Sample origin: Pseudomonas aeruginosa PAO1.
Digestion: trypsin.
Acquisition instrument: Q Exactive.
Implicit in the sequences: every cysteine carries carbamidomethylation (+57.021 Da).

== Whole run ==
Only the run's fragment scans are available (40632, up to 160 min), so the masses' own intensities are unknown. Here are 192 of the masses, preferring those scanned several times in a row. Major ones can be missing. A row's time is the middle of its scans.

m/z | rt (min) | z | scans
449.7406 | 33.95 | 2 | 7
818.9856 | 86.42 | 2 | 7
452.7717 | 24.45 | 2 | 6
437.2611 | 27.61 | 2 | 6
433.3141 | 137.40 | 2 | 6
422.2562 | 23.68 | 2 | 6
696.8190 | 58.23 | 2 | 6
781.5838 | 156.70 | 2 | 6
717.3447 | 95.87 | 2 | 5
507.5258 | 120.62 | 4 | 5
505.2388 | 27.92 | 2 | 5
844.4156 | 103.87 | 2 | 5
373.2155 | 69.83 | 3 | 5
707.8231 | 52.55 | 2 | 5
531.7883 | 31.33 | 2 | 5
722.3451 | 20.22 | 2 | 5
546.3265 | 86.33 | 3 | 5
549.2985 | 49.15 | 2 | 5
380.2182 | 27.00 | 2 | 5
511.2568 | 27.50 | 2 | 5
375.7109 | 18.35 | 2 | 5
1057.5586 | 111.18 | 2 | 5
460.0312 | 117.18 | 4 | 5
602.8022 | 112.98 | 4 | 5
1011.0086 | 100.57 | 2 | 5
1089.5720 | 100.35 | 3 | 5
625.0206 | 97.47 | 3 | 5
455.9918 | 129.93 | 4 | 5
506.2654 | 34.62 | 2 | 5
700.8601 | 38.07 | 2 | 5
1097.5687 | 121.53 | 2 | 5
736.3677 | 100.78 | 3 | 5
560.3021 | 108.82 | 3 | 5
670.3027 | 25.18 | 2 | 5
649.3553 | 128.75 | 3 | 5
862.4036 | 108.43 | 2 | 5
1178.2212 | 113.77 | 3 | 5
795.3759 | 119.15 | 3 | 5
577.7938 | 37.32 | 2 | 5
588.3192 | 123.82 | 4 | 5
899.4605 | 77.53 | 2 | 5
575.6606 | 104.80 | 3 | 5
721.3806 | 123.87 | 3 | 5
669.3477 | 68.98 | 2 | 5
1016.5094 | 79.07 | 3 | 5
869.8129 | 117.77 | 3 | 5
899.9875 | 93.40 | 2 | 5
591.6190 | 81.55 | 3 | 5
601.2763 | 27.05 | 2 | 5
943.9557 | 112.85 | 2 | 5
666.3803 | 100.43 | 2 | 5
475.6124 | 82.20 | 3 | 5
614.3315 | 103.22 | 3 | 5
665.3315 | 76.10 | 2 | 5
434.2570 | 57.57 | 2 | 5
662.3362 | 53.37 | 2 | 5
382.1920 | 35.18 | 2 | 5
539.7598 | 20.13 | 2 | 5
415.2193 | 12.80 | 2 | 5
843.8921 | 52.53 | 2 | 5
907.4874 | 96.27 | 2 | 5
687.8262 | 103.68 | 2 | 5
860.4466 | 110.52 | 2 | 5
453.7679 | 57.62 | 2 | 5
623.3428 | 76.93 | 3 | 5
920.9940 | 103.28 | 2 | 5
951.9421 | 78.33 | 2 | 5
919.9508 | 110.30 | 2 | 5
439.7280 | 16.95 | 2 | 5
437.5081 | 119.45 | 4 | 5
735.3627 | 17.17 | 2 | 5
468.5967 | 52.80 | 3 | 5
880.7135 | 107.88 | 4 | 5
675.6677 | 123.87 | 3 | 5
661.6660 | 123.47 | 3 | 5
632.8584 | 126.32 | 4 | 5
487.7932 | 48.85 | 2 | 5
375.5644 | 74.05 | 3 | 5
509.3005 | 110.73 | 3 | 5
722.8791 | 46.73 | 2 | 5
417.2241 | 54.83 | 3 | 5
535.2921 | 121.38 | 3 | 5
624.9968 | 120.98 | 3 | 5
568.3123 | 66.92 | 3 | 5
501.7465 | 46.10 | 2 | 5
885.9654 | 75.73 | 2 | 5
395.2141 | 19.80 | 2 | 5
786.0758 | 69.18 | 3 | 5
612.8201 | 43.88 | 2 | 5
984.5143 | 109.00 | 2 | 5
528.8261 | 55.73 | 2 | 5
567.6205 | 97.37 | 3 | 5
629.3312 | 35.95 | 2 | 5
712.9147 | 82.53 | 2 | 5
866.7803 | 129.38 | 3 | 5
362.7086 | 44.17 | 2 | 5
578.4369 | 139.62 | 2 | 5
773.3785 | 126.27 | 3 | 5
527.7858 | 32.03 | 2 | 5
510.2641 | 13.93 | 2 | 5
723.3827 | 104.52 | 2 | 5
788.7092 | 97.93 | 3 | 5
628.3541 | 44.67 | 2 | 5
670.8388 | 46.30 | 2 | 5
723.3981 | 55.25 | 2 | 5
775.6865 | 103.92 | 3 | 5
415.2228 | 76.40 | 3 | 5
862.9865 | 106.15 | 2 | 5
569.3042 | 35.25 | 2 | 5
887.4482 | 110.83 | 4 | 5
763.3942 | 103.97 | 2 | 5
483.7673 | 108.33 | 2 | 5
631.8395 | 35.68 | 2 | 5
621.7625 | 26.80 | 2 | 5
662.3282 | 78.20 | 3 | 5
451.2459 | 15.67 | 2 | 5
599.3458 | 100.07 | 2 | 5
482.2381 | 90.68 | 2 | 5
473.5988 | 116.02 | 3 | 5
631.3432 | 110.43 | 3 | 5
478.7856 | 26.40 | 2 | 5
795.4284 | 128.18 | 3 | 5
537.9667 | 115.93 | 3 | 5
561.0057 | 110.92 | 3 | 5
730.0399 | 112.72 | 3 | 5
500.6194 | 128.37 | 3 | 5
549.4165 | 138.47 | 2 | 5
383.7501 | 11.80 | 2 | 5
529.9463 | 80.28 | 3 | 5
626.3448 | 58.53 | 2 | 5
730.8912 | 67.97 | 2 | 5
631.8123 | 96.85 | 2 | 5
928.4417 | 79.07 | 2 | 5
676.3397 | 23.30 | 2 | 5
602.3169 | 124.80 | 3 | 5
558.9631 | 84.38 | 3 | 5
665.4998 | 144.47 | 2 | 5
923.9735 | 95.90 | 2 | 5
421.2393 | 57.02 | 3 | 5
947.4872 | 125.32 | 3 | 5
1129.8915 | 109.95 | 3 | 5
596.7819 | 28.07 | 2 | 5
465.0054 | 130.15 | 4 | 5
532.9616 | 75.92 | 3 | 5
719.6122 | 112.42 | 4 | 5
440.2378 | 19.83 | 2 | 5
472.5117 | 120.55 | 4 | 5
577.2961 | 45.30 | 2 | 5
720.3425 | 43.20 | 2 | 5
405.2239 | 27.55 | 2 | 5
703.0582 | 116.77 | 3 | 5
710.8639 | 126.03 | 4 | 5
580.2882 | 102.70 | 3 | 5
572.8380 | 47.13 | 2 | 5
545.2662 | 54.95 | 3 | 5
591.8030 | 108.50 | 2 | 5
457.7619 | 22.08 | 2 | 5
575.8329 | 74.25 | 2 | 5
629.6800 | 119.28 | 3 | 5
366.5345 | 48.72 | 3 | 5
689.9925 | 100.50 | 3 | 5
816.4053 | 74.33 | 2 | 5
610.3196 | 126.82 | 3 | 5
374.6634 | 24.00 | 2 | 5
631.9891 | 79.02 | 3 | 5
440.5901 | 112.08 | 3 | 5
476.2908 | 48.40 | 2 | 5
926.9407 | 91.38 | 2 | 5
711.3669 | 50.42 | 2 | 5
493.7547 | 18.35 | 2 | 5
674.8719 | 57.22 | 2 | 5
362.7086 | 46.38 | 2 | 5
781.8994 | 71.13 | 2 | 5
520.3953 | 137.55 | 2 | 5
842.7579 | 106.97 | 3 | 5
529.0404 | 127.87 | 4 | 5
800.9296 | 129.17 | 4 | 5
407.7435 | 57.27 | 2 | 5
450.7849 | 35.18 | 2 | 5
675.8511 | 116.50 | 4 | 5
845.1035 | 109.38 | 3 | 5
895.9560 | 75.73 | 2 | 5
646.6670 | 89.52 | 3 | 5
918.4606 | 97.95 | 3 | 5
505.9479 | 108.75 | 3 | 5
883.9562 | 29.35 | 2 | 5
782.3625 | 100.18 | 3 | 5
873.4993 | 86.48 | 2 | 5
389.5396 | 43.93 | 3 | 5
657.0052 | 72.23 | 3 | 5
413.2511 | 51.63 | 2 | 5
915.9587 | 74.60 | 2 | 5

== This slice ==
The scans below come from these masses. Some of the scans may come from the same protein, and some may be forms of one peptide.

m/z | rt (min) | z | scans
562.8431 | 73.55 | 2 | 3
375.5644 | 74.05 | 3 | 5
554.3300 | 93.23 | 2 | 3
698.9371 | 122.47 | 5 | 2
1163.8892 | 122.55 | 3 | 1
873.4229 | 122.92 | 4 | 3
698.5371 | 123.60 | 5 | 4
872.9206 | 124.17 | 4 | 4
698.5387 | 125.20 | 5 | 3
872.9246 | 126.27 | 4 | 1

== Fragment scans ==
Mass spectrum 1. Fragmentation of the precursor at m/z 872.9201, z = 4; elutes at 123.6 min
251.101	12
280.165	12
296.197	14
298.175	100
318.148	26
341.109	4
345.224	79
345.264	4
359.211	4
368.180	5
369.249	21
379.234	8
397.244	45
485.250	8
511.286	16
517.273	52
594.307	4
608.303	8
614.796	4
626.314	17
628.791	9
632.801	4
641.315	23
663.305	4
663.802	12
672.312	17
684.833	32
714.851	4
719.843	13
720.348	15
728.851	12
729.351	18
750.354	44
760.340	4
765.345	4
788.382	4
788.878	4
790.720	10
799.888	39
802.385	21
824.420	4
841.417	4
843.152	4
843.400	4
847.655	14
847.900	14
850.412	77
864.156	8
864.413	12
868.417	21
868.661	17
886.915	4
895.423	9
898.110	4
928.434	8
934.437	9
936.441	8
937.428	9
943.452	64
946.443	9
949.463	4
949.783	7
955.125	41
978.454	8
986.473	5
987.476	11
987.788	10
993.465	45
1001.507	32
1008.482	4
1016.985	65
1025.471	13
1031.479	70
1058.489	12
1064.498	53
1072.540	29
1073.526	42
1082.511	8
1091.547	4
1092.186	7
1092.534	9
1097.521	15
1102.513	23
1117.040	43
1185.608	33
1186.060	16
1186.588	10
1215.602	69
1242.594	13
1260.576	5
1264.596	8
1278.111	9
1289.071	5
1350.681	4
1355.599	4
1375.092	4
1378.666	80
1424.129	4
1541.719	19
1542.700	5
Likeliest peptide: TPVVNN[Deamidated]GGGHANHSLFWTVMSPQGGGRPDGDLGR (prob. 95%)
Protein: Superoxide dismutase [Mn] (sodA, P53652)
Peak identities:
- 298.175: b(3)
- 345.224: y(3)
- 850.412: y(17)++
- 1031.479: y(30)+++
- 1016.985: y(19)++
- 943.452: y(18)++
- 1064.498: y(31)+++
- 517.273: y(5)
- 397.244: b(4)
- 993.465: y(29)+++
- 750.354: y(15)++
- 1117.040: y(21)++
- 1073.526: y(20)++
- 955.125: y(28)+++
- 799.888: y(16)++
- 684.833: y(14)++
- 318.148: VMS internal
- 641.315: y(13)++
- 802.385: b(16)++
- 868.417: p-H2O++++
- 369.249: a(4)
- 729.351: y(7)
- 868.661: p-NH3++++
- 626.314: b(6)
- 672.312: b(14)++
- 511.286: b(5)
- 1097.521: y(32)+++
- 720.348: b(15)-H2O++ 13C
- 847.655: y(33)++++
- 847.900: y(33)++++ 13C
- 296.197: PVV internal
- 719.843: b(15)-H2O++
- 1242.594: y(23)++
- 280.165: b(3)-H2O
- 728.851: b(15)++
- 790.720: y(22)+++
- 628.791: b(13)++
- 1278.111: y(24)++
- 934.437: b(10)
- 937.428: b(18)-NH3++
- 895.423: b(17)++
- 608.303: b(6)-H2O
- 1264.596: y(13)-NH3
- 379.234: b(4)-H2O
- 485.250: HSLF internal
- 986.473: b(19)-H2O++
- 886.915: b(17)-NH3++
- 663.305: b(14)-H2O++
- 632.801: y(13)-NH3++

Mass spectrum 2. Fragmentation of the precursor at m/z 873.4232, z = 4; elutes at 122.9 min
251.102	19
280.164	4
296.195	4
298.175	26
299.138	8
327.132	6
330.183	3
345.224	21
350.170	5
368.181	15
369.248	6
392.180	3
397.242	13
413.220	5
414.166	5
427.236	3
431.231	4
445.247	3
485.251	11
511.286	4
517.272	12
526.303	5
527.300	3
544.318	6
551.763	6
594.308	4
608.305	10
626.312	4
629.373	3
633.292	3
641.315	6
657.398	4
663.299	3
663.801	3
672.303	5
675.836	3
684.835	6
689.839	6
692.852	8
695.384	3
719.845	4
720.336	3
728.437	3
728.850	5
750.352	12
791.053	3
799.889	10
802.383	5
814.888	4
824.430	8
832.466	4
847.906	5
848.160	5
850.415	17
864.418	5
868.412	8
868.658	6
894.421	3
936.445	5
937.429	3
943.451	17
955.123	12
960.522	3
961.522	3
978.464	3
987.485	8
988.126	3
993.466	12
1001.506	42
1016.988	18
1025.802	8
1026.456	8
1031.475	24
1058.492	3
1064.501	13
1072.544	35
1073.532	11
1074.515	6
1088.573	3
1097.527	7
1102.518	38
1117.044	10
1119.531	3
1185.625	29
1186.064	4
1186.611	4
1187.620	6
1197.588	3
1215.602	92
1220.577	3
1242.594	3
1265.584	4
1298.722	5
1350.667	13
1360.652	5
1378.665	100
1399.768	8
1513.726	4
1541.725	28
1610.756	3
Likeliest peptide: TPVVNN[Deamidated]GGGHANHSLFWTVMSPQGGGRPDGDLGR as its M+2 isotope (prob. 85%)
Protein: Superoxide dismutase [Mn] (sodA, P53652)
Peak identities:
- 298.175: b(3)
- 1031.475: y(30)+++
- 345.224: y(3)
- 1016.988: y(19)++
- 850.415: y(17)++
- 943.451: y(18)++
- 1064.501: y(31)+++
- 1350.667: y(14)-H2O
- 397.242: b(4)
- 517.272: y(5)
- 955.123: y(28)+++
- 750.352: y(15)++
- 993.466: y(29)+++
- 1073.532: y(20)++
- 485.251: HSLF internal
- 1117.044: y(21)++
- 799.889: y(16)++
- 608.305: b(6)-H2O
- 868.412: p-H2O++++
- 1097.527: y(32)+++
- 369.248: a(4)
- 641.315: y(13)++
- 684.835: y(14)++
- 868.658: p-NH3++++
- 728.850: b(15)++
- 802.383: b(16)++
- 672.303: b(14)++
- 511.286: b(5)
- 1265.584: b(25)-NH3++
- 296.195: PVV internal
- 280.164: b(3)-H2O
- 626.312: b(6)
- 719.845: b(15)-H2O++
- 937.429: b(18)-NH3++
- 663.801: b(14)-NH3++
- 720.336: b(15)-NH3++
- 675.836: y(14)-H2O++
- 663.299: b(14)-H2O++
- 1119.531: b(12)
- 1242.594: y(23)++

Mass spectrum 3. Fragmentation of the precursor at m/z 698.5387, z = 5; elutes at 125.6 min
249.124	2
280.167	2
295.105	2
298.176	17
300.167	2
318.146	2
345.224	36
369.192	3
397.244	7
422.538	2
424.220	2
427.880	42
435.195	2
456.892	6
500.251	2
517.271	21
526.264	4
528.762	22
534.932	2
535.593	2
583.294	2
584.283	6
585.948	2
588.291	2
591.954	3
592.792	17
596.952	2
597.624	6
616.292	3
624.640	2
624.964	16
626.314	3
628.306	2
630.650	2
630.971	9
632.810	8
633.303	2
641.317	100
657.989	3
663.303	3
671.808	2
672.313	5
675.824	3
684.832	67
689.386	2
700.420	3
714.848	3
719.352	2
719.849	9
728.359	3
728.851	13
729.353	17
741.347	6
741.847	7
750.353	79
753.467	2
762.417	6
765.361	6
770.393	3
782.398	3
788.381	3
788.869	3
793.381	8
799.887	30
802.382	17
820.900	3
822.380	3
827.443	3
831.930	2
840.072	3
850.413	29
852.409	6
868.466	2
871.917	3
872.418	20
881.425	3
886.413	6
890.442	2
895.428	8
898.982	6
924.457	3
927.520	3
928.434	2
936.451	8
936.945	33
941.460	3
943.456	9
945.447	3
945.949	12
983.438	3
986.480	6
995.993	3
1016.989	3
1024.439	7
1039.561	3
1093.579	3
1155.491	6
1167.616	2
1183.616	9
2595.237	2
The same neutral mass as scan 1, in a different charge state, but 2 min later. Shared peaks include scan 1's y(7), y(13)++, y(14)++, y(15)++, y(16)++, y(17)++, y(18)++ and y(19)++.
Likeliest peptide: TPVVNN[Deamidated]GGGHANHSLFWTVMSPQGGGRPDGDLGR (prob. 85%); else TPVVN[Deamidated]NGGGHANHSLFWTVMSPQGGGRPDGDLGR (prob. 15%)
The doubt is over which residue is modified.
Protein: Superoxide dismutase [Mn] (sodA, P53652)
Peak identities (top candidate):
- 641.317: y(13)++
- 750.353: y(15)++
- 684.832: y(14)++
- 427.880: y(13)+++
- 345.224: y(3)
- 936.945: b(18)-H2O++
- 799.887: y(16)++
- 850.413: y(17)++
- 528.762: y(11)++
- 517.271: y(5)
- 802.382: b(16)++
- 298.176: b(3)
- 592.792: y(12)++
- 729.353: y(7)
- 728.851: b(15)++
- 945.949: b(18)++
- 943.456: y(18)++
- 719.849: b(15)-H2O++
- 630.971: b(18)+++
- 632.810: y(13)-NH3++
- 895.428: b(17)++
- 793.381: b(16)-H2O++
- 741.847: y(15)-NH3++
- 397.244: b(4)
- 584.283: y(12)-NH3++
- 986.480: b(19)-H2O++
- 886.413: b(17)-H2O++
- 741.347: y(15)-H2O++
- 852.409: y(24)+++
- 456.892: y(14)+++
- 672.313: b(14)++
- 1016.989: y(19)++
- 626.314: b(6)
- 675.824: y(14)-H2O++
- 663.303: b(14)-H2O++
- 924.457: y(9)-H2O
- 500.251: y(10)++
- 318.146: VMS internal
- 280.167: b(3)-H2O

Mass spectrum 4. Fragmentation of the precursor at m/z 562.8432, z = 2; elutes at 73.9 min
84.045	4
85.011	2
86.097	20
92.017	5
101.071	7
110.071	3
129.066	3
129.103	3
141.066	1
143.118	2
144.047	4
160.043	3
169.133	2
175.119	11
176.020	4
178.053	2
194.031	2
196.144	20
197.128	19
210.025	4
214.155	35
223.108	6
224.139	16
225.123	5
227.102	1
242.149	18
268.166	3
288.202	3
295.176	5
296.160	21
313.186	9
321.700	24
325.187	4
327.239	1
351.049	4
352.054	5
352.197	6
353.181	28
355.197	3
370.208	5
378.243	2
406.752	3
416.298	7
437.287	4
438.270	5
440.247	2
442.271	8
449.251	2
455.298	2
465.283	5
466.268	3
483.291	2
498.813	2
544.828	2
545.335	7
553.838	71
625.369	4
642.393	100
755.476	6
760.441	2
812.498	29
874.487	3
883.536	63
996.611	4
Likeliest peptide: QLAGLPEKLR (prob. 99%)
Protein: Superoxide dismutase [Mn] (sodA, P53652)
Peak identities:
- 642.393: y(5)
- 553.838: p-H2O++
- 883.536: y(8)
- 214.155: a(2)
- 812.498: y(7)
- 353.181: b(4)-NH3
- 321.700: y(5)++
- 296.160: b(3)-NH3
- 86.097: imm(L/I)
- 242.149: b(2)
- 224.139: b(2)-H2O
- 175.119: y(1)
- 313.186: b(3)
- 442.271: y(8)++
- 416.298: y(3)
- 101.071: a(1)
- 545.335: y(4)
- 755.476: y(6)
- 352.197: b(4)-H2O
- 465.283: b(5)-H2O
- 295.176: b(3)-H2O
- 225.123: b(2)-NH3
- 370.208: b(4)
- 84.045: imm(E-H2O)
- 996.611: y(9)
- 625.369: y(5)-NH3
- 268.166: GLP internal
- 288.202: y(2)
- 355.197: PEK internal
- 466.268: b(5)-NH3
- 129.066: AG internal
- 406.752: y(7)++
- 378.243: y(6)++
- 498.813: y(9)++
- 455.298: a(5)
- 483.291: b(5)
- 227.102: PE internal

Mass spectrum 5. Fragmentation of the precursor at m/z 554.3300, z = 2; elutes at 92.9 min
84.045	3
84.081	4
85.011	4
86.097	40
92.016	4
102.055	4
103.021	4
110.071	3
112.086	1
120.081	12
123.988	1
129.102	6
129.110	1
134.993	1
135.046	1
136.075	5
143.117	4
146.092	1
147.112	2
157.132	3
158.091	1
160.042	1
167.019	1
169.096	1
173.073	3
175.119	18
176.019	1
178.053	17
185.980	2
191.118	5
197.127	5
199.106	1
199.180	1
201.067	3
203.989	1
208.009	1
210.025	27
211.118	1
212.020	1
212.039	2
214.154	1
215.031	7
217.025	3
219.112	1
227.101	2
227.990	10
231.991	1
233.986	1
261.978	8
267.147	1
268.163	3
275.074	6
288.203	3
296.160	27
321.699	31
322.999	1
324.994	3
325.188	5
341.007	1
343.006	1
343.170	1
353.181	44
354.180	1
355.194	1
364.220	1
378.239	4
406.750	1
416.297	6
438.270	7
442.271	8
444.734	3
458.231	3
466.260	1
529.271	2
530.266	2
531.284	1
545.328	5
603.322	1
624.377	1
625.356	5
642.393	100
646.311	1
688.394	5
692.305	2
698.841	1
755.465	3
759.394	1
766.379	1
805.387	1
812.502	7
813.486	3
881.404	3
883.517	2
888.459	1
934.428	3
Relative to scan 4, this peptide measures about 17.03 Da lighter. Recurring here: scan 4's y(2), y(3), y(5), y(5)++, y(6)++, y(7), y(7)++ and y(8)++. Shifted by that mass: scan 4's b(3) to 296.160, b(4) to 353.181, b(5) to 466.260.
Likeliest peptide: [Gln->pyro-Glu]-QLAGLPEKLR (prob. 99%)
Protein: Superoxide dismutase [Mn] (sodA, P53652)
Peak identities:
- 642.393: y(5)
- 353.181: b(4)
- 86.097: imm(L/I)
- 321.699: y(5)++
- 296.160: b(3)
- 175.119: y(1)
- 442.271: y(8)++
- 812.502: y(7)
- 438.270: a(5)
- 416.297: y(3)
- 325.188: a(4)
- 197.127: a(2)
- 545.328: p-H2O++
- 102.055: imm(E)
- 84.081: imm(K-NH3)
- 378.239: y(6)++
- 268.163: a(3)
- 288.203: y(2)
- 84.045: a(1)
- 227.101: PE internal
- 112.086: imm(R-NH3)
- 406.750: y(7)++
- 466.260: b(5)
- 158.091: y(1)-NH3
- 624.377: y(5)-H2O
- 199.106: PE-CO internal

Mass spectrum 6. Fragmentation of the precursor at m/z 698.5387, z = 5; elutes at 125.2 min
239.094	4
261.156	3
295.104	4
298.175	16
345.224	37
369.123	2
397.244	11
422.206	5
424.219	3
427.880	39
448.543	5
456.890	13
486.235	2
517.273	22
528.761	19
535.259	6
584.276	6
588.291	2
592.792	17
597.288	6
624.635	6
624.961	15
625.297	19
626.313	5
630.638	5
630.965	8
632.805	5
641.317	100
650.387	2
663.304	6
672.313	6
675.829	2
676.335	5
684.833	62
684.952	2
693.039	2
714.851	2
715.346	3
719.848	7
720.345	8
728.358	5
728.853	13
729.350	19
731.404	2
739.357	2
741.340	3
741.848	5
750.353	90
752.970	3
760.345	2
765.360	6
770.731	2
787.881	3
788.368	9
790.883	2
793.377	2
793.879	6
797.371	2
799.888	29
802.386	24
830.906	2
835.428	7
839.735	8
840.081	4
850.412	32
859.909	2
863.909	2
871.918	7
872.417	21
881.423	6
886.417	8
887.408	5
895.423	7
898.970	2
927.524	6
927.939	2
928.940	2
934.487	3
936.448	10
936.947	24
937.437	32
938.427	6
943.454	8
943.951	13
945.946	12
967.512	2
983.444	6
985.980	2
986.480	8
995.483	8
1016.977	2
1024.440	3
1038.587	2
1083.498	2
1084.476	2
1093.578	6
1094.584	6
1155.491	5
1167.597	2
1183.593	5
Same precursor as scan 3 and at about the same time. The peaks in common include scan 3's y(13)+++, y(14)++, y(14)+++, y(15)++, y(16)++, y(17)++, y(18)++ and y(19)++.
Likeliest peptide: TPVVNN[Deamidated]GGGHANHSLFWTVMSPQGGGRPDGDLGR (prob. 85%); else TPVVN[Deamidated]NGGGHANHSLFWTVMSPQGGGRPDGDLGR (prob. 10%)
The doubt is over which residue is modified.
Protein: Superoxide dismutase [Mn] (sodA, P53652)
Peak identities (top candidate):
- 641.317: y(13)++
- 750.353: y(15)++
- 684.833: y(14)++
- 427.880: y(13)+++
- 345.224: y(3)
- 937.437: b(18)-NH3++
- 850.412: y(17)++
- 799.888: y(16)++
- 936.947: b(18)-H2O++
- 802.386: b(16)++
- 517.273: y(5)
- 528.761: y(11)++
- 729.350: y(7)
- 592.792: y(12)++
- 298.175: b(3)
- 456.890: y(14)+++
- 943.951: y(18)++ 13C
- 728.853: b(15)++
- 945.946: b(18)++
- 397.244: b(4)
- 630.965: b(18)+++
- 986.480: b(19)-H2O++
- 720.345: b(15)-NH3++
- 886.417: b(17)-H2O++
- 995.483: b(19)++
- 943.454: y(18)++
- 895.423: b(17)++
- 719.848: b(15)-H2O++
- 597.288: b(17)+++
- 535.259: b(16)+++
- 672.313: b(14)++
- 793.879: b(16)-NH3++
- 584.276: y(12)-NH3++
- 663.304: b(14)-H2O++
- 632.805: y(13)-NH3++
- 626.313: b(6)
- 448.543: b(14)+++
- 741.848: y(15)-NH3++
- 741.340: y(15)-H2O++
- 1016.977: y(19)++
- 675.829: y(14)-H2O++
- 797.371: b(9)
- 793.377: b(16)-H2O++
- 486.235: b(15)+++
- 790.883: y(16)-H2O++

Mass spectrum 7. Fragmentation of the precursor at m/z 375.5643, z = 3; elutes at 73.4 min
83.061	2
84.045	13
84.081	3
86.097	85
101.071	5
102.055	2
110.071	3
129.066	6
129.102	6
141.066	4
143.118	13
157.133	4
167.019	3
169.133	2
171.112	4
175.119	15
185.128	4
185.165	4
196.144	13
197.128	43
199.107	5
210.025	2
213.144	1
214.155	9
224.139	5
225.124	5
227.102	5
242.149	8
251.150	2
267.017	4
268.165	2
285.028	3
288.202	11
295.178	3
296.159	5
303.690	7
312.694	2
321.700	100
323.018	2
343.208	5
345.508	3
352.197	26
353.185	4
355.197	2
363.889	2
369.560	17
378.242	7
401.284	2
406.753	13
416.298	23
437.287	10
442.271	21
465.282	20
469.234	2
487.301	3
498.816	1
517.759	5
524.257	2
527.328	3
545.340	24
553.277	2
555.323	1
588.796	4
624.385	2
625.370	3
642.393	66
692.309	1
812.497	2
The same neutral mass as scan 4, at another charge. Shared peaks include scan 4's y(4), y(5), y(5)++, y(6)++, y(7), y(7)++, y(8)++ and y(9)++.
Likeliest peptide: QLAGLPEKLR (prob. 99%)
Protein: Superoxide dismutase [Mn] (sodA, P53652)
Peak identities:
- 321.700: y(5)++
- 86.097: imm(L/I)
- 642.393: y(5)
- 352.197: b(4)-H2O
- 545.340: y(4)
- 416.298: y(3)
- 442.271: y(8)++
- 465.282: b(5)-H2O
- 369.560: p-H2O+++
- 175.119: y(1)
- 406.753: y(7)++
- 84.045: imm(E-H2O)
- 143.118: GL-CO internal
- 288.202: y(2)
- 214.155: a(2)
- 242.149: b(2)
- 378.242: y(6)++
- 129.066: AG internal
- 101.071: a(1)
- 224.139: b(2)-H2O
- 296.159: b(3)-NH3
- 199.107: PE-CO internal
- 227.102: PE internal
- 225.124: b(2)-NH3
- 353.185: b(4)-NH3
- 157.133: LA-CO internal
- 185.128: LA internal
- 171.112: GL internal
- 295.178: b(3)-H2O
- 84.081: imm(K-NH3)
- 625.370: y(5)-NH3
- 527.328: y(4)-H2O
- 812.497: y(7)
- 312.694: y(5)-H2O++
- 355.197: PEK internal
- 102.055: imm(E)
- 268.165: GLP internal
- 624.385: y(5)-H2O
- 498.816: y(9)++

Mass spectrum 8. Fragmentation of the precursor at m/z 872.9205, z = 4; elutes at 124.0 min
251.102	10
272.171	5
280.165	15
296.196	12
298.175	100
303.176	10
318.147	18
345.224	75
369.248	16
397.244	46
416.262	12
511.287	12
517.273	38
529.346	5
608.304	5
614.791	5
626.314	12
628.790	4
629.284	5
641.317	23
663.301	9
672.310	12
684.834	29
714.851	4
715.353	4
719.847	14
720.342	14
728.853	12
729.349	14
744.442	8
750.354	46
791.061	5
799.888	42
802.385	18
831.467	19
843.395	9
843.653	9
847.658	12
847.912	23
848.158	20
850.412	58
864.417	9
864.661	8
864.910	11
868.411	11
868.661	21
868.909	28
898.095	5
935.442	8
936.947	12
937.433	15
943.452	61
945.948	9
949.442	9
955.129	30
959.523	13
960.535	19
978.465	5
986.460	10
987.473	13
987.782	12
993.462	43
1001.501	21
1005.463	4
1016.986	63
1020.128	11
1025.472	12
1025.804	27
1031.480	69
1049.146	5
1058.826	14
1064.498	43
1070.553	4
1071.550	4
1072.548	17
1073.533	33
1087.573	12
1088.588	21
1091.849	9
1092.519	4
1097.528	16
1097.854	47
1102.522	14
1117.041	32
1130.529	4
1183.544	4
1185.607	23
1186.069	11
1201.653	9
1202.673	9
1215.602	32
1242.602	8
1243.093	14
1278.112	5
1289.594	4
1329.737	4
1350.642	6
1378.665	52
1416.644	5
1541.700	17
The same precursor as scan 1 and at about the same time. Shared peaks include scan 1's y(23)++, y(24)++, y(28)+++, y(29)+++, y(30)+++, y(31)+++, y(32)+++ and y(33)++++.
Likeliest peptide: TPVVNN[Deamidated]GGGHANHSLFWTVMSPQGGGRPDGDLGR (prob. 95%)
Protein: Superoxide dismutase [Mn] (sodA, P53652)
Peak identities:
- 298.175: b(3)
- 345.224: y(3)
- 1031.480: y(30)+++
- 1016.986: y(19)++
- 943.452: y(18)++
- 850.412: y(17)++
- 1097.854: y(32)+++ 13C
- 397.244: b(4)
- 750.354: y(15)++
- 993.462: y(29)+++
- 1064.498: y(31)+++
- 799.888: y(16)++
- 517.273: y(5)
- 1073.533: y(20)++
- 1117.041: y(21)++
- 955.129: y(28)+++
- 684.834: y(14)++
- 868.909: p-NH3++++ 13C
- 641.317: y(13)++
- 847.912: y(33)++++ 13C
- 868.661: p-NH3++++
- 848.158: y(33)++++ 13C2
- 318.147: VMS internal
- 802.385: b(16)++
- 369.248: a(4)
- 1097.528: y(32)+++
- 280.165: b(3)-H2O
- 937.433: b(18)-NH3++
- 729.349: y(7)
- 720.342: b(15)-NH3++
- 1243.093: y(23)++ 13C
- 719.847: b(15)-H2O++
- 987.473: b(11)-H2O
- 728.853: b(15)++
- 296.196: PVV internal
- 672.310: b(14)++
- 511.287: b(5)
- 626.314: b(6)
- 936.947: b(18)-H2O++
- 847.658: y(33)++++
- 868.411: p-H2O++++
- 945.948: b(18)++
- 663.301: b(14)-H2O++
- 1242.602: y(23)++
- 1350.642: y(14)-H2O
- 898.095: y(25)+++
- 608.304: b(6)-H2O
- 1278.112: y(24)++
- 628.790: b(13)++
- 1005.463: b(11)

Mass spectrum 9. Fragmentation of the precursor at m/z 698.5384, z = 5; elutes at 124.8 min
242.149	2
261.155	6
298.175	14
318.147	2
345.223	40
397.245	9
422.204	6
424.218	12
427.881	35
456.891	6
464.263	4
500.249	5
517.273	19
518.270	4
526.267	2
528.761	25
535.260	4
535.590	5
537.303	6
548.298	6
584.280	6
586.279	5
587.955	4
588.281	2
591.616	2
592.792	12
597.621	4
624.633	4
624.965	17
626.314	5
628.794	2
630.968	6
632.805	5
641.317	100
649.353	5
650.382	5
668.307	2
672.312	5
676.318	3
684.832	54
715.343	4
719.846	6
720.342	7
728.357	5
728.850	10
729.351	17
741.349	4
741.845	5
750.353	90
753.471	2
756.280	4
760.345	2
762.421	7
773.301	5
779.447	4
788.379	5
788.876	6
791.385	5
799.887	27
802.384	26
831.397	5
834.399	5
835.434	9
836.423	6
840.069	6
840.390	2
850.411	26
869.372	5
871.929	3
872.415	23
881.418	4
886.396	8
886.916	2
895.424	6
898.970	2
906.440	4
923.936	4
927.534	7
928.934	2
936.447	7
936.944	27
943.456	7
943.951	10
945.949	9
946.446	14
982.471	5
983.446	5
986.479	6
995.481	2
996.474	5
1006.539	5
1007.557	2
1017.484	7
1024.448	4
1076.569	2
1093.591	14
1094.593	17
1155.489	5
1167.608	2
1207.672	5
The same precursor as scan 3. The peaks in common include that scan's y(13)++, y(13)+++, y(14)++, y(14)+++, y(15)++, y(16)++, y(17)++ and y(18)++.
Likeliest peptide: TPVVNN[Deamidated]GGGHANHSLFWTVMSPQGGGRPDGDLGR (prob. 85%); else TPVVN[Deamidated]NGGGHANHSLFWTVMSPQGGGRPDGDLGR (prob. 10%)
The doubt is over which residue is modified.
Protein: Superoxide dismutase [Mn] (sodA, P53652)
Peak identities (top candidate):
- 641.317: y(13)++
- 750.353: y(15)++
- 684.832: y(14)++
- 345.223: y(3)
- 427.881: y(13)+++
- 936.944: b(18)-H2O++
- 799.887: y(16)++
- 850.411: y(17)++
- 802.384: b(16)++
- 528.761: y(11)++
- 517.273: y(5)
- 729.351: y(7)
- 946.446: b(18)++ 13C
- 298.175: b(3)
- 592.792: y(12)++
- 943.951: y(18)++ 13C
- 728.850: b(15)++
- 397.245: b(4)
- 945.949: b(18)++
- 720.342: b(15)-NH3++
- 943.456: y(18)++
- 895.424: b(17)++
- 456.891: y(14)+++
- 584.280: y(12)-NH3++
- 630.968: b(18)+++
- 719.846: b(15)-H2O++
- 986.479: b(19)-H2O++
- 632.805: y(13)-NH3++
- 500.249: y(10)++
- 626.314: b(6)
- 982.471: y(10)-NH3
- 741.845: y(15)-NH3++
- 535.590: b(16)+++ 13C
- 672.312: b(14)++
- 741.349: y(15)-H2O++
- 535.260: b(16)+++
- 676.318: y(14)-NH3++
- 628.794: b(13)++
- 318.147: VMS internal
- 886.916: b(17)-NH3++
- 995.481: b(19)++

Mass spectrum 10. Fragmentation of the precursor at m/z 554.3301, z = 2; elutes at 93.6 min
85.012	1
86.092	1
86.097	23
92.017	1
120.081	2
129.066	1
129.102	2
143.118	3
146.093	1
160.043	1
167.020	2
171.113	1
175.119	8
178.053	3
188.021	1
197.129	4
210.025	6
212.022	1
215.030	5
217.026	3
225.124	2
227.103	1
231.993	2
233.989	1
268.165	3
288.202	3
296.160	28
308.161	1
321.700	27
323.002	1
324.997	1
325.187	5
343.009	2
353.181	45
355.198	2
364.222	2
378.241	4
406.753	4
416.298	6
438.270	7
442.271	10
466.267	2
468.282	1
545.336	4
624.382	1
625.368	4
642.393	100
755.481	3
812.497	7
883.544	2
Same precursor as scan 5. Shared peaks include that scan's y(2), y(3), y(5), y(5)++, y(6)++, y(7), y(7)++ and y(8)++.
Likeliest peptide: [Gln->pyro-Glu]-QLAGLPEKLR (prob. 99%)
Protein: Superoxide dismutase [Mn] (sodA, P53652)
Peak identities:
- 642.393: y(5)
- 353.181: b(4)
- 296.160: b(3)
- 321.700: y(5)++
- 86.097: imm(L/I)
- 442.271: y(8)++
- 175.119: y(1)
- 438.270: a(5)
- 812.497: y(7)
- 416.298: y(3)
- 325.187: a(4)
- 406.753: y(7)++
- 545.336: y(4)
- 197.129: a(2)
- 625.368: y(5)-NH3
- 378.241: y(6)++
- 268.165: a(3)
- 755.481: y(6)
- 143.118: GL-CO internal
- 288.202: y(2)
- 466.267: b(5)
- 355.198: PEK internal
- 225.124: b(2)
- 227.103: PE internal
- 171.113: GL internal
- 129.066: AG internal
- 624.382: y(5)-H2O
- 468.282: LPEK internal

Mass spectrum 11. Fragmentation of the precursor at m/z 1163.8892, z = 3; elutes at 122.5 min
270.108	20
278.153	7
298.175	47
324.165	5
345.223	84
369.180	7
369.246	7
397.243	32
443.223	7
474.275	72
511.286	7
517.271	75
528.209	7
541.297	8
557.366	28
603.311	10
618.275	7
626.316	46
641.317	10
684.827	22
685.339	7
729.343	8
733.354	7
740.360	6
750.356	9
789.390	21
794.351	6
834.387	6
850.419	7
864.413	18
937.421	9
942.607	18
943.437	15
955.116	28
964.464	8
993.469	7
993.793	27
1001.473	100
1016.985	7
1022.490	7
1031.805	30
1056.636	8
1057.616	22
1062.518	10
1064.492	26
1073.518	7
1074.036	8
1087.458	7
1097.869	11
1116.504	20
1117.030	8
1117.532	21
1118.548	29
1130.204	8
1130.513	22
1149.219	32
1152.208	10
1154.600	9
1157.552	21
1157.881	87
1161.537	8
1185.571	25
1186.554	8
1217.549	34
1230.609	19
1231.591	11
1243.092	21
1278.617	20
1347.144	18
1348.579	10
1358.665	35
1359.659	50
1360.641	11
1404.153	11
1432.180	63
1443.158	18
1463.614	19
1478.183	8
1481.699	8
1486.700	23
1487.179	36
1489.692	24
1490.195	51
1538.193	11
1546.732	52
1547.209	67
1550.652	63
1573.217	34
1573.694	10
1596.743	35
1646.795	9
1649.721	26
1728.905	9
Likeliest peptide: TPVVNNGGGHAN[Deamidated]HSLFWTVMSPQGGGRPDGDLGR as its M+1 isotope (prob. 55%); else TPVVNN[Deamidated]GGGHANHSLFWTVMSPQGGGRPDGDLGR as its M+1 isotope (prob. 30%)
Protein: Superoxide dismutase [Mn] (sodA, P53652)
Peak identities (top candidate):
- 1157.881: p-NH3+++
- 345.223: y(3)
- 517.271: y(5)
- 1546.732: y(30)++
- 1490.195: y(29)++ 13C
- 298.175: b(3)
- 397.243: b(4)
- 1064.492: y(31)+++
- 1185.571: y(22)++
- 1489.692: y(29)++
- 1486.700: b(29)++
- 684.827: y(14)++
- 1117.532: y(21)++ 13C
- 1157.552: p-H2O+++
- 1243.092: y(23)++
- 270.108: PDG internal
- 1278.617: y(24)++
- 1347.144: y(25)++
- 943.437: y(18)++
- 1404.153: y(27)++
- 1538.193: y(30)-NH3++
- 641.317: y(13)++
- 750.356: y(15)++
- 937.421: b(18)-NH3++
- 1478.183: b(29)-NH3++
- 1481.699: y(15)-H2O
- 729.343: y(7)
- 1117.030: y(21)++
- 369.246: a(4)
- 1073.518: y(20)++
- 1016.985: y(19)++
- 511.286: b(5)
- 850.419: y(17)++
- 443.223: y(8)++

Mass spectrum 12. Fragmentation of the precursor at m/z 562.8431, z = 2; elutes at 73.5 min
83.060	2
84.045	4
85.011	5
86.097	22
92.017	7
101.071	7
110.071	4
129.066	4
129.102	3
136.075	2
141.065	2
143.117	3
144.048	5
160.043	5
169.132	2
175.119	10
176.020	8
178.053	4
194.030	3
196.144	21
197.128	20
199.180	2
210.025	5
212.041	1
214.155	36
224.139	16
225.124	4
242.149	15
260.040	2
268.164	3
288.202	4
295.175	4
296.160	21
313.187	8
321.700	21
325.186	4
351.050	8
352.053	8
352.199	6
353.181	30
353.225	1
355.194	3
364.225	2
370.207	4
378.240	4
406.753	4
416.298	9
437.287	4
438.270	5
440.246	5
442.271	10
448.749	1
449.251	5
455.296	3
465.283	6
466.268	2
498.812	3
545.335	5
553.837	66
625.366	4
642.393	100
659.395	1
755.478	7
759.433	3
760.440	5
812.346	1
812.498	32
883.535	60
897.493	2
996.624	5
Same precursor as scan 4 and at about the same time. The peaks in common include scan 4's y(6), y(6)++, y(7), y(7)++, y(8), y(8)++, y(9) and y(9)++.
Likeliest peptide: QLAGLPEKLR (prob. 99%)
Protein: Superoxide dismutase [Mn] (sodA, P53652)
Peak identities:
- 642.393: y(5)
- 553.837: p-H2O++
- 883.535: y(8)
- 214.155: a(2)
- 812.498: y(7)
- 353.181: b(4)-NH3
- 86.097: imm(L/I)
- 321.700: y(5)++
- 296.160: b(3)-NH3
- 224.139: b(2)-H2O
- 242.149: b(2)
- 175.119: y(1)
- 442.271: y(8)++
- 416.298: y(3)
- 313.187: b(3)
- 101.071: a(1)
- 755.478: y(6)
- 352.199: b(4)-H2O
- 465.283: b(5)-H2O
- 996.624: y(9)
- 545.335: y(4)
- 129.066: AG internal
- 295.175: b(3)-H2O
- 370.207: b(4)
- 84.045: imm(E-H2O)
- 225.124: b(2)-NH3
- 378.240: y(6)++
- 625.366: y(5)-NH3
- 406.753: y(7)++
- 288.202: y(2)
- 355.194: PEK internal
- 498.812: y(9)++
- 268.164: GLP internal
- 466.268: b(5)-NH3

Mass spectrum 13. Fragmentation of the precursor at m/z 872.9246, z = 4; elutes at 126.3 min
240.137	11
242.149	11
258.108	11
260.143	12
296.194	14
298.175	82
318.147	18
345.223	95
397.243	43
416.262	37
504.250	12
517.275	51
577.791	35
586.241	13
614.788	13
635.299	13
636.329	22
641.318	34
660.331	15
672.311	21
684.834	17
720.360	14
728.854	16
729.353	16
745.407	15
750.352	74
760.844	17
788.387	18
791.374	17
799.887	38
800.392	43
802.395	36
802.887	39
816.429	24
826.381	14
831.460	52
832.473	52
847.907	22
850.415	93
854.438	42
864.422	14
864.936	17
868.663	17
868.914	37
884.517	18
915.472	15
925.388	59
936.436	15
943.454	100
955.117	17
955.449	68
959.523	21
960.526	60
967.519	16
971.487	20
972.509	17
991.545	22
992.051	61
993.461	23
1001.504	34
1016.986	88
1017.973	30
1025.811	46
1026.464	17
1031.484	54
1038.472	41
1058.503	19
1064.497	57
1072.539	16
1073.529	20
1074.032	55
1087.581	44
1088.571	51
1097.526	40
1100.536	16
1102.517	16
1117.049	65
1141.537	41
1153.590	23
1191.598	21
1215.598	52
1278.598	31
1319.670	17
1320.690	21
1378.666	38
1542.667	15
Likeliest peptide: TPVVNN[Deamidated]GGGHANHSLFWTVMSPQGGGRPDGDLGR (prob. 45%); else TPVVNNGGGHAN[Deamidated]HSLFWTVMSPQGGGRPDGDLGR (prob. 20%); else TPVVNNGGGHANHSLFWTVMSPQGGGRPDGDLGR as its M+1 isotope (prob. 15%); else TPVVN[Deamidated]NGGGHANHSLFWTVMSPQGGGRPDGDLGR (prob. 5%)
A deamidated peptide is hard to tell from a heavier isotope of the unmodified one.
Protein: Superoxide dismutase [Mn] (sodA, P53652)
Peak identities (top candidate):
- 943.454: y(18)++
- 345.223: y(3)
- 850.415: y(17)++
- 1016.986: y(19)++
- 298.175: b(3)
- 750.352: y(15)++
- 1117.049: y(21)++
- 1064.497: y(31)+++
- 1031.484: y(30)+++
- 517.275: y(5)
- 397.243: b(4)
- 800.392: y(16)++ 13C
- 1097.526: y(32)+++
- 799.887: y(16)++
- 868.914: p-NH3++++ 13C
- 802.395: b(16)++
- 641.318: y(13)++
- 993.461: y(29)+++
- 672.311: b(14)++
- 1073.529: y(20)++
- 318.147: VMS internal
- 684.834: y(14)++
- 791.374: y(16)-NH3++
- 955.117: y(28)+++
- 868.663: p-NH3++++
- 729.353: y(7)
- 728.854: b(15)++
- 296.194: PVV internal

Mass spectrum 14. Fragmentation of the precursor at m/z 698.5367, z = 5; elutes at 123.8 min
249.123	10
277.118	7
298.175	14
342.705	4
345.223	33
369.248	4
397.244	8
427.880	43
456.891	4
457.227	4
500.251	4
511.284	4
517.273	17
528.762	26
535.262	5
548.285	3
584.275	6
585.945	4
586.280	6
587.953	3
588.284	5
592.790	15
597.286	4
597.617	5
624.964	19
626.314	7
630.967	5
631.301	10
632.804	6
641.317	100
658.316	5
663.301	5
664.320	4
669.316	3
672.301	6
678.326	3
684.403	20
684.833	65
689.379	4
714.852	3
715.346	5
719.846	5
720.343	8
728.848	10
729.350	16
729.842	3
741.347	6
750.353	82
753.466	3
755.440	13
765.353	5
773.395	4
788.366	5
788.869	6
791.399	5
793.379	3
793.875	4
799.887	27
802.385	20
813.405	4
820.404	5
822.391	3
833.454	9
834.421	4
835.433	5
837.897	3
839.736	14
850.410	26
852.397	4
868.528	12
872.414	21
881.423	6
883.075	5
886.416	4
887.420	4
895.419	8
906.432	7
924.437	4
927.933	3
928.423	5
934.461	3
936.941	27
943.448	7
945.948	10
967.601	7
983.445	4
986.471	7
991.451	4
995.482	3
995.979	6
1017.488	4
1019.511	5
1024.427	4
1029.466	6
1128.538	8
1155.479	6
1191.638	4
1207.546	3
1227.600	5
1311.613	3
Same neutral mass as scan 1, in a different charge state and at about the same time. The peaks in common include that scan's y(5), y(7), y(13)++, y(14)++, y(15)++, y(16)++, y(17)++ and y(18)++.
Likeliest peptide: TPVVNN[Deamidated]GGGHANHSLFWTVMSPQGGGRPDGDLGR (prob. 90%)
Protein: Superoxide dismutase [Mn] (sodA, P53652)
Peak identities:
- 641.317: y(13)++
- 750.353: y(15)++
- 684.833: y(14)++
- 427.880: y(13)+++
- 345.223: y(3)
- 799.887: y(16)++
- 936.941: b(18)-H2O++
- 528.762: y(11)++
- 850.410: y(17)++
- 802.385: b(16)++
- 517.273: y(5)
- 729.350: y(7)
- 592.790: y(12)++
- 298.175: b(3)
- 728.848: b(15)++
- 945.948: b(18)++
- 631.301: b(18)+++ 13C
- 895.419: b(17)++
- 720.343: b(15)-H2O++ 13C
- 397.244: b(4)
- 943.448: y(18)++
- 626.314: b(6)
- 986.471: b(19)-H2O++
- 632.804: y(13)-NH3++
- 995.979: b(19)++ 13C
- 741.347: y(15)-H2O++
- 672.301: b(14)++
- 584.275: y(12)-NH3++
- 597.617: b(17)+++ 13C
- 663.301: b(14)-H2O++
- 535.262: b(16)+++
- 719.846: b(15)-H2O++
- 630.967: b(18)+++
- 369.248: a(4)
- 457.227: y(14)+++ 13C
- 511.284: b(5)
- 793.875: b(16)-NH3++
- 886.416: b(17)-H2O++
- 500.251: y(10)++
- 456.891: y(14)+++
- 597.286: b(17)+++
- 548.285: LFWT internal
- 793.379: b(16)-H2O++
- 995.482: b(19)++
- 678.326: y(19)+++

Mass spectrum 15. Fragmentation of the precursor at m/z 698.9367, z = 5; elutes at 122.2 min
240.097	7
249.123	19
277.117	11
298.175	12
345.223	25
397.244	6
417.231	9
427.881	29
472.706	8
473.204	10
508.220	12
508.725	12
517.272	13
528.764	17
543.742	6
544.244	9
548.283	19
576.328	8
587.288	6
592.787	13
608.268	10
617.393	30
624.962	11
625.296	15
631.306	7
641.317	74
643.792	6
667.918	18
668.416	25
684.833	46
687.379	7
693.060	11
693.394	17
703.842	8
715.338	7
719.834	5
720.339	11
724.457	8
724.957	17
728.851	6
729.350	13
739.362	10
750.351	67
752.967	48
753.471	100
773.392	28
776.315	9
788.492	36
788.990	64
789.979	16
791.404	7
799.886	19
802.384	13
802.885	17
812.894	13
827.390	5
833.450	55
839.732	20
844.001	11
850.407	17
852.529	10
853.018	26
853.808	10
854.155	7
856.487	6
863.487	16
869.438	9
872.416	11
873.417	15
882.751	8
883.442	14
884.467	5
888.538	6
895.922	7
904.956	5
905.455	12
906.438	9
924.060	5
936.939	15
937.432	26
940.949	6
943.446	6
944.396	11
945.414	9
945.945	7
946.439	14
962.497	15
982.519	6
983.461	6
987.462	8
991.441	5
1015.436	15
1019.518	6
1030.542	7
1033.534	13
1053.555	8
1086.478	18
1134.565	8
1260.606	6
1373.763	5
Likeliest peptide: TPVVNN[Deamidated]GGGHANHSLFWTVMSPQGGGRPDGDLGR as its M+2 isotope (prob. 65%); else TPVVN[Deamidated]NGGGHANHSLFWTVMSPQGGGRPDGDLGR as its M+2 isotope (prob. 10%); else TPVVNNGGGHAN[Deamidated]HSLFWTVMSPQGGGRPDGDLGR as its M+2 isotope (prob. 10%)
Protein: Superoxide dismutase [Mn] (sodA, P53652)
Peak identities (top candidate):
- 641.317: y(13)++
- 750.351: y(15)++
- 684.833: y(14)++
- 427.881: y(13)+++
- 937.432: b(18)-NH3++
- 345.223: y(3)
- 799.886: y(16)++
- 548.283: LFWT internal
- 528.764: y(11)++
- 802.885: b(16)++ 13C
- 850.407: y(17)++
- 936.939: b(18)-H2O++
- 946.439: b(18)++ 13C
- 729.350: y(7)
- 802.384: b(16)++
- 517.272: y(5)
- 592.787: y(12)++
- 298.175: b(3)
- 720.339: b(15)-NH3++
- 987.462: b(11)-H2O
- 945.945: b(18)++
- 728.851: b(15)++
- 943.446: y(18)++
- 397.244: b(4)

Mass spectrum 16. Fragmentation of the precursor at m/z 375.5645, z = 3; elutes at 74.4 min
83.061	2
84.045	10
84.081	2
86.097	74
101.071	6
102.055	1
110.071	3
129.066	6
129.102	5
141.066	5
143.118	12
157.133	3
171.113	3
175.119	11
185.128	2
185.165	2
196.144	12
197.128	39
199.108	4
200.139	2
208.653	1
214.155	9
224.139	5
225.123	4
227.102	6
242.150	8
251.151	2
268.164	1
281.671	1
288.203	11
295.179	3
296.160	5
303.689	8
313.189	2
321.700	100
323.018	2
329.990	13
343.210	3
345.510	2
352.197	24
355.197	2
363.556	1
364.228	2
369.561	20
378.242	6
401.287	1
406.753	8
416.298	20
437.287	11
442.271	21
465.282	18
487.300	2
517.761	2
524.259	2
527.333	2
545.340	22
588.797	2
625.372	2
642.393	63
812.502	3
Same neutral mass as scan 12, at another charge. Shared peaks include that scan's y(3), y(4), y(5), y(5)++, y(6)++, y(7), y(7)++ and y(8)++.
Likeliest peptide: QLAGLPEKLR (prob. 99%)
Protein: Superoxide dismutase [Mn] (sodA, P53652)
Peak identities:
- 321.700: y(5)++
- 86.097: imm(L/I)
- 642.393: y(5)
- 352.197: b(4)-H2O
- 545.340: y(4)
- 442.271: y(8)++
- 416.298: y(3)
- 369.561: p-H2O+++
- 465.282: b(5)-H2O
- 143.118: GL-CO internal
- 288.203: y(2)
- 175.119: y(1)
- 84.045: imm(E-H2O)
- 214.155: a(2)
- 406.753: y(7)++
- 242.150: b(2)
- 129.066: AG internal
- 378.242: y(6)++
- 227.102: PE internal
- 101.071: a(1)
- 224.139: b(2)-H2O
- 296.160: b(3)-NH3
- 225.123: b(2)-NH3
- 199.108: PE-CO internal
- 295.179: b(3)-H2O
- 157.133: LA-CO internal
- 171.113: GL internal
- 812.502: y(7)
- 527.333: y(4)-H2O
- 625.372: y(5)-NH3
- 200.139: y(3)-NH3++
- 355.197: PEK internal
- 313.189: b(3)
- 185.128: LA internal
- 84.081: imm(K-NH3)
- 208.653: y(3)++
- 102.055: imm(E)
- 268.164: GLP internal

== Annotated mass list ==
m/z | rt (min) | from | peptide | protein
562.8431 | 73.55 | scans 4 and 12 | QLAGLPEKLR | sodA
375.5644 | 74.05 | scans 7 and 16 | QLAGLPEKLR | sodA
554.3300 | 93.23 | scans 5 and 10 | [Gln->pyro-Glu]-QLAGLPEKLR | sodA
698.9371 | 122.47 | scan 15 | TPVVNN[Deamidated]GGGHANHSLFWTVMSPQGGGRPDGDLGR as its M+2 isotope (uncertain) | sodA
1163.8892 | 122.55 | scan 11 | TPVVNNGGGHAN[Deamidated]HSLFWTVMSPQGGGRPDGDLGR as its M+1 isotope (uncertain) | sodA
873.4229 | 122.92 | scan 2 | TPVVNN[Deamidated]GGGHANHSLFWTVMSPQGGGRPDGDLGR as its M+2 isotope | sodA
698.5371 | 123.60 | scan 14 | TPVVNN[Deamidated]GGGHANHSLFWTVMSPQGGGRPDGDLGR | sodA
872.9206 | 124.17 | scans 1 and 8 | TPVVNN[Deamidated]GGGHANHSLFWTVMSPQGGGRPDGDLGR | sodA
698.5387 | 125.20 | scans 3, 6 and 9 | TPVVNN[Deamidated]GGGHANHSLFWTVMSPQGGGRPDGDLGR (site uncertain) | sodA
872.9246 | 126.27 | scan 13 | TPVVNN[Deamidated]GGGHANHSLFWTVMSPQGGGRPDGDLGR (uncertain) | sodA

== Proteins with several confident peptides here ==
- Scans 1, 2, 3, 4, 5, 6, 7, 8, 9, 10, 11, 12, 13, 14, 15 and 16: 2 peptides of Superoxide dismutase [Mn] (sodA, P53652). These scans cover residues 59-102 of its 203 residues.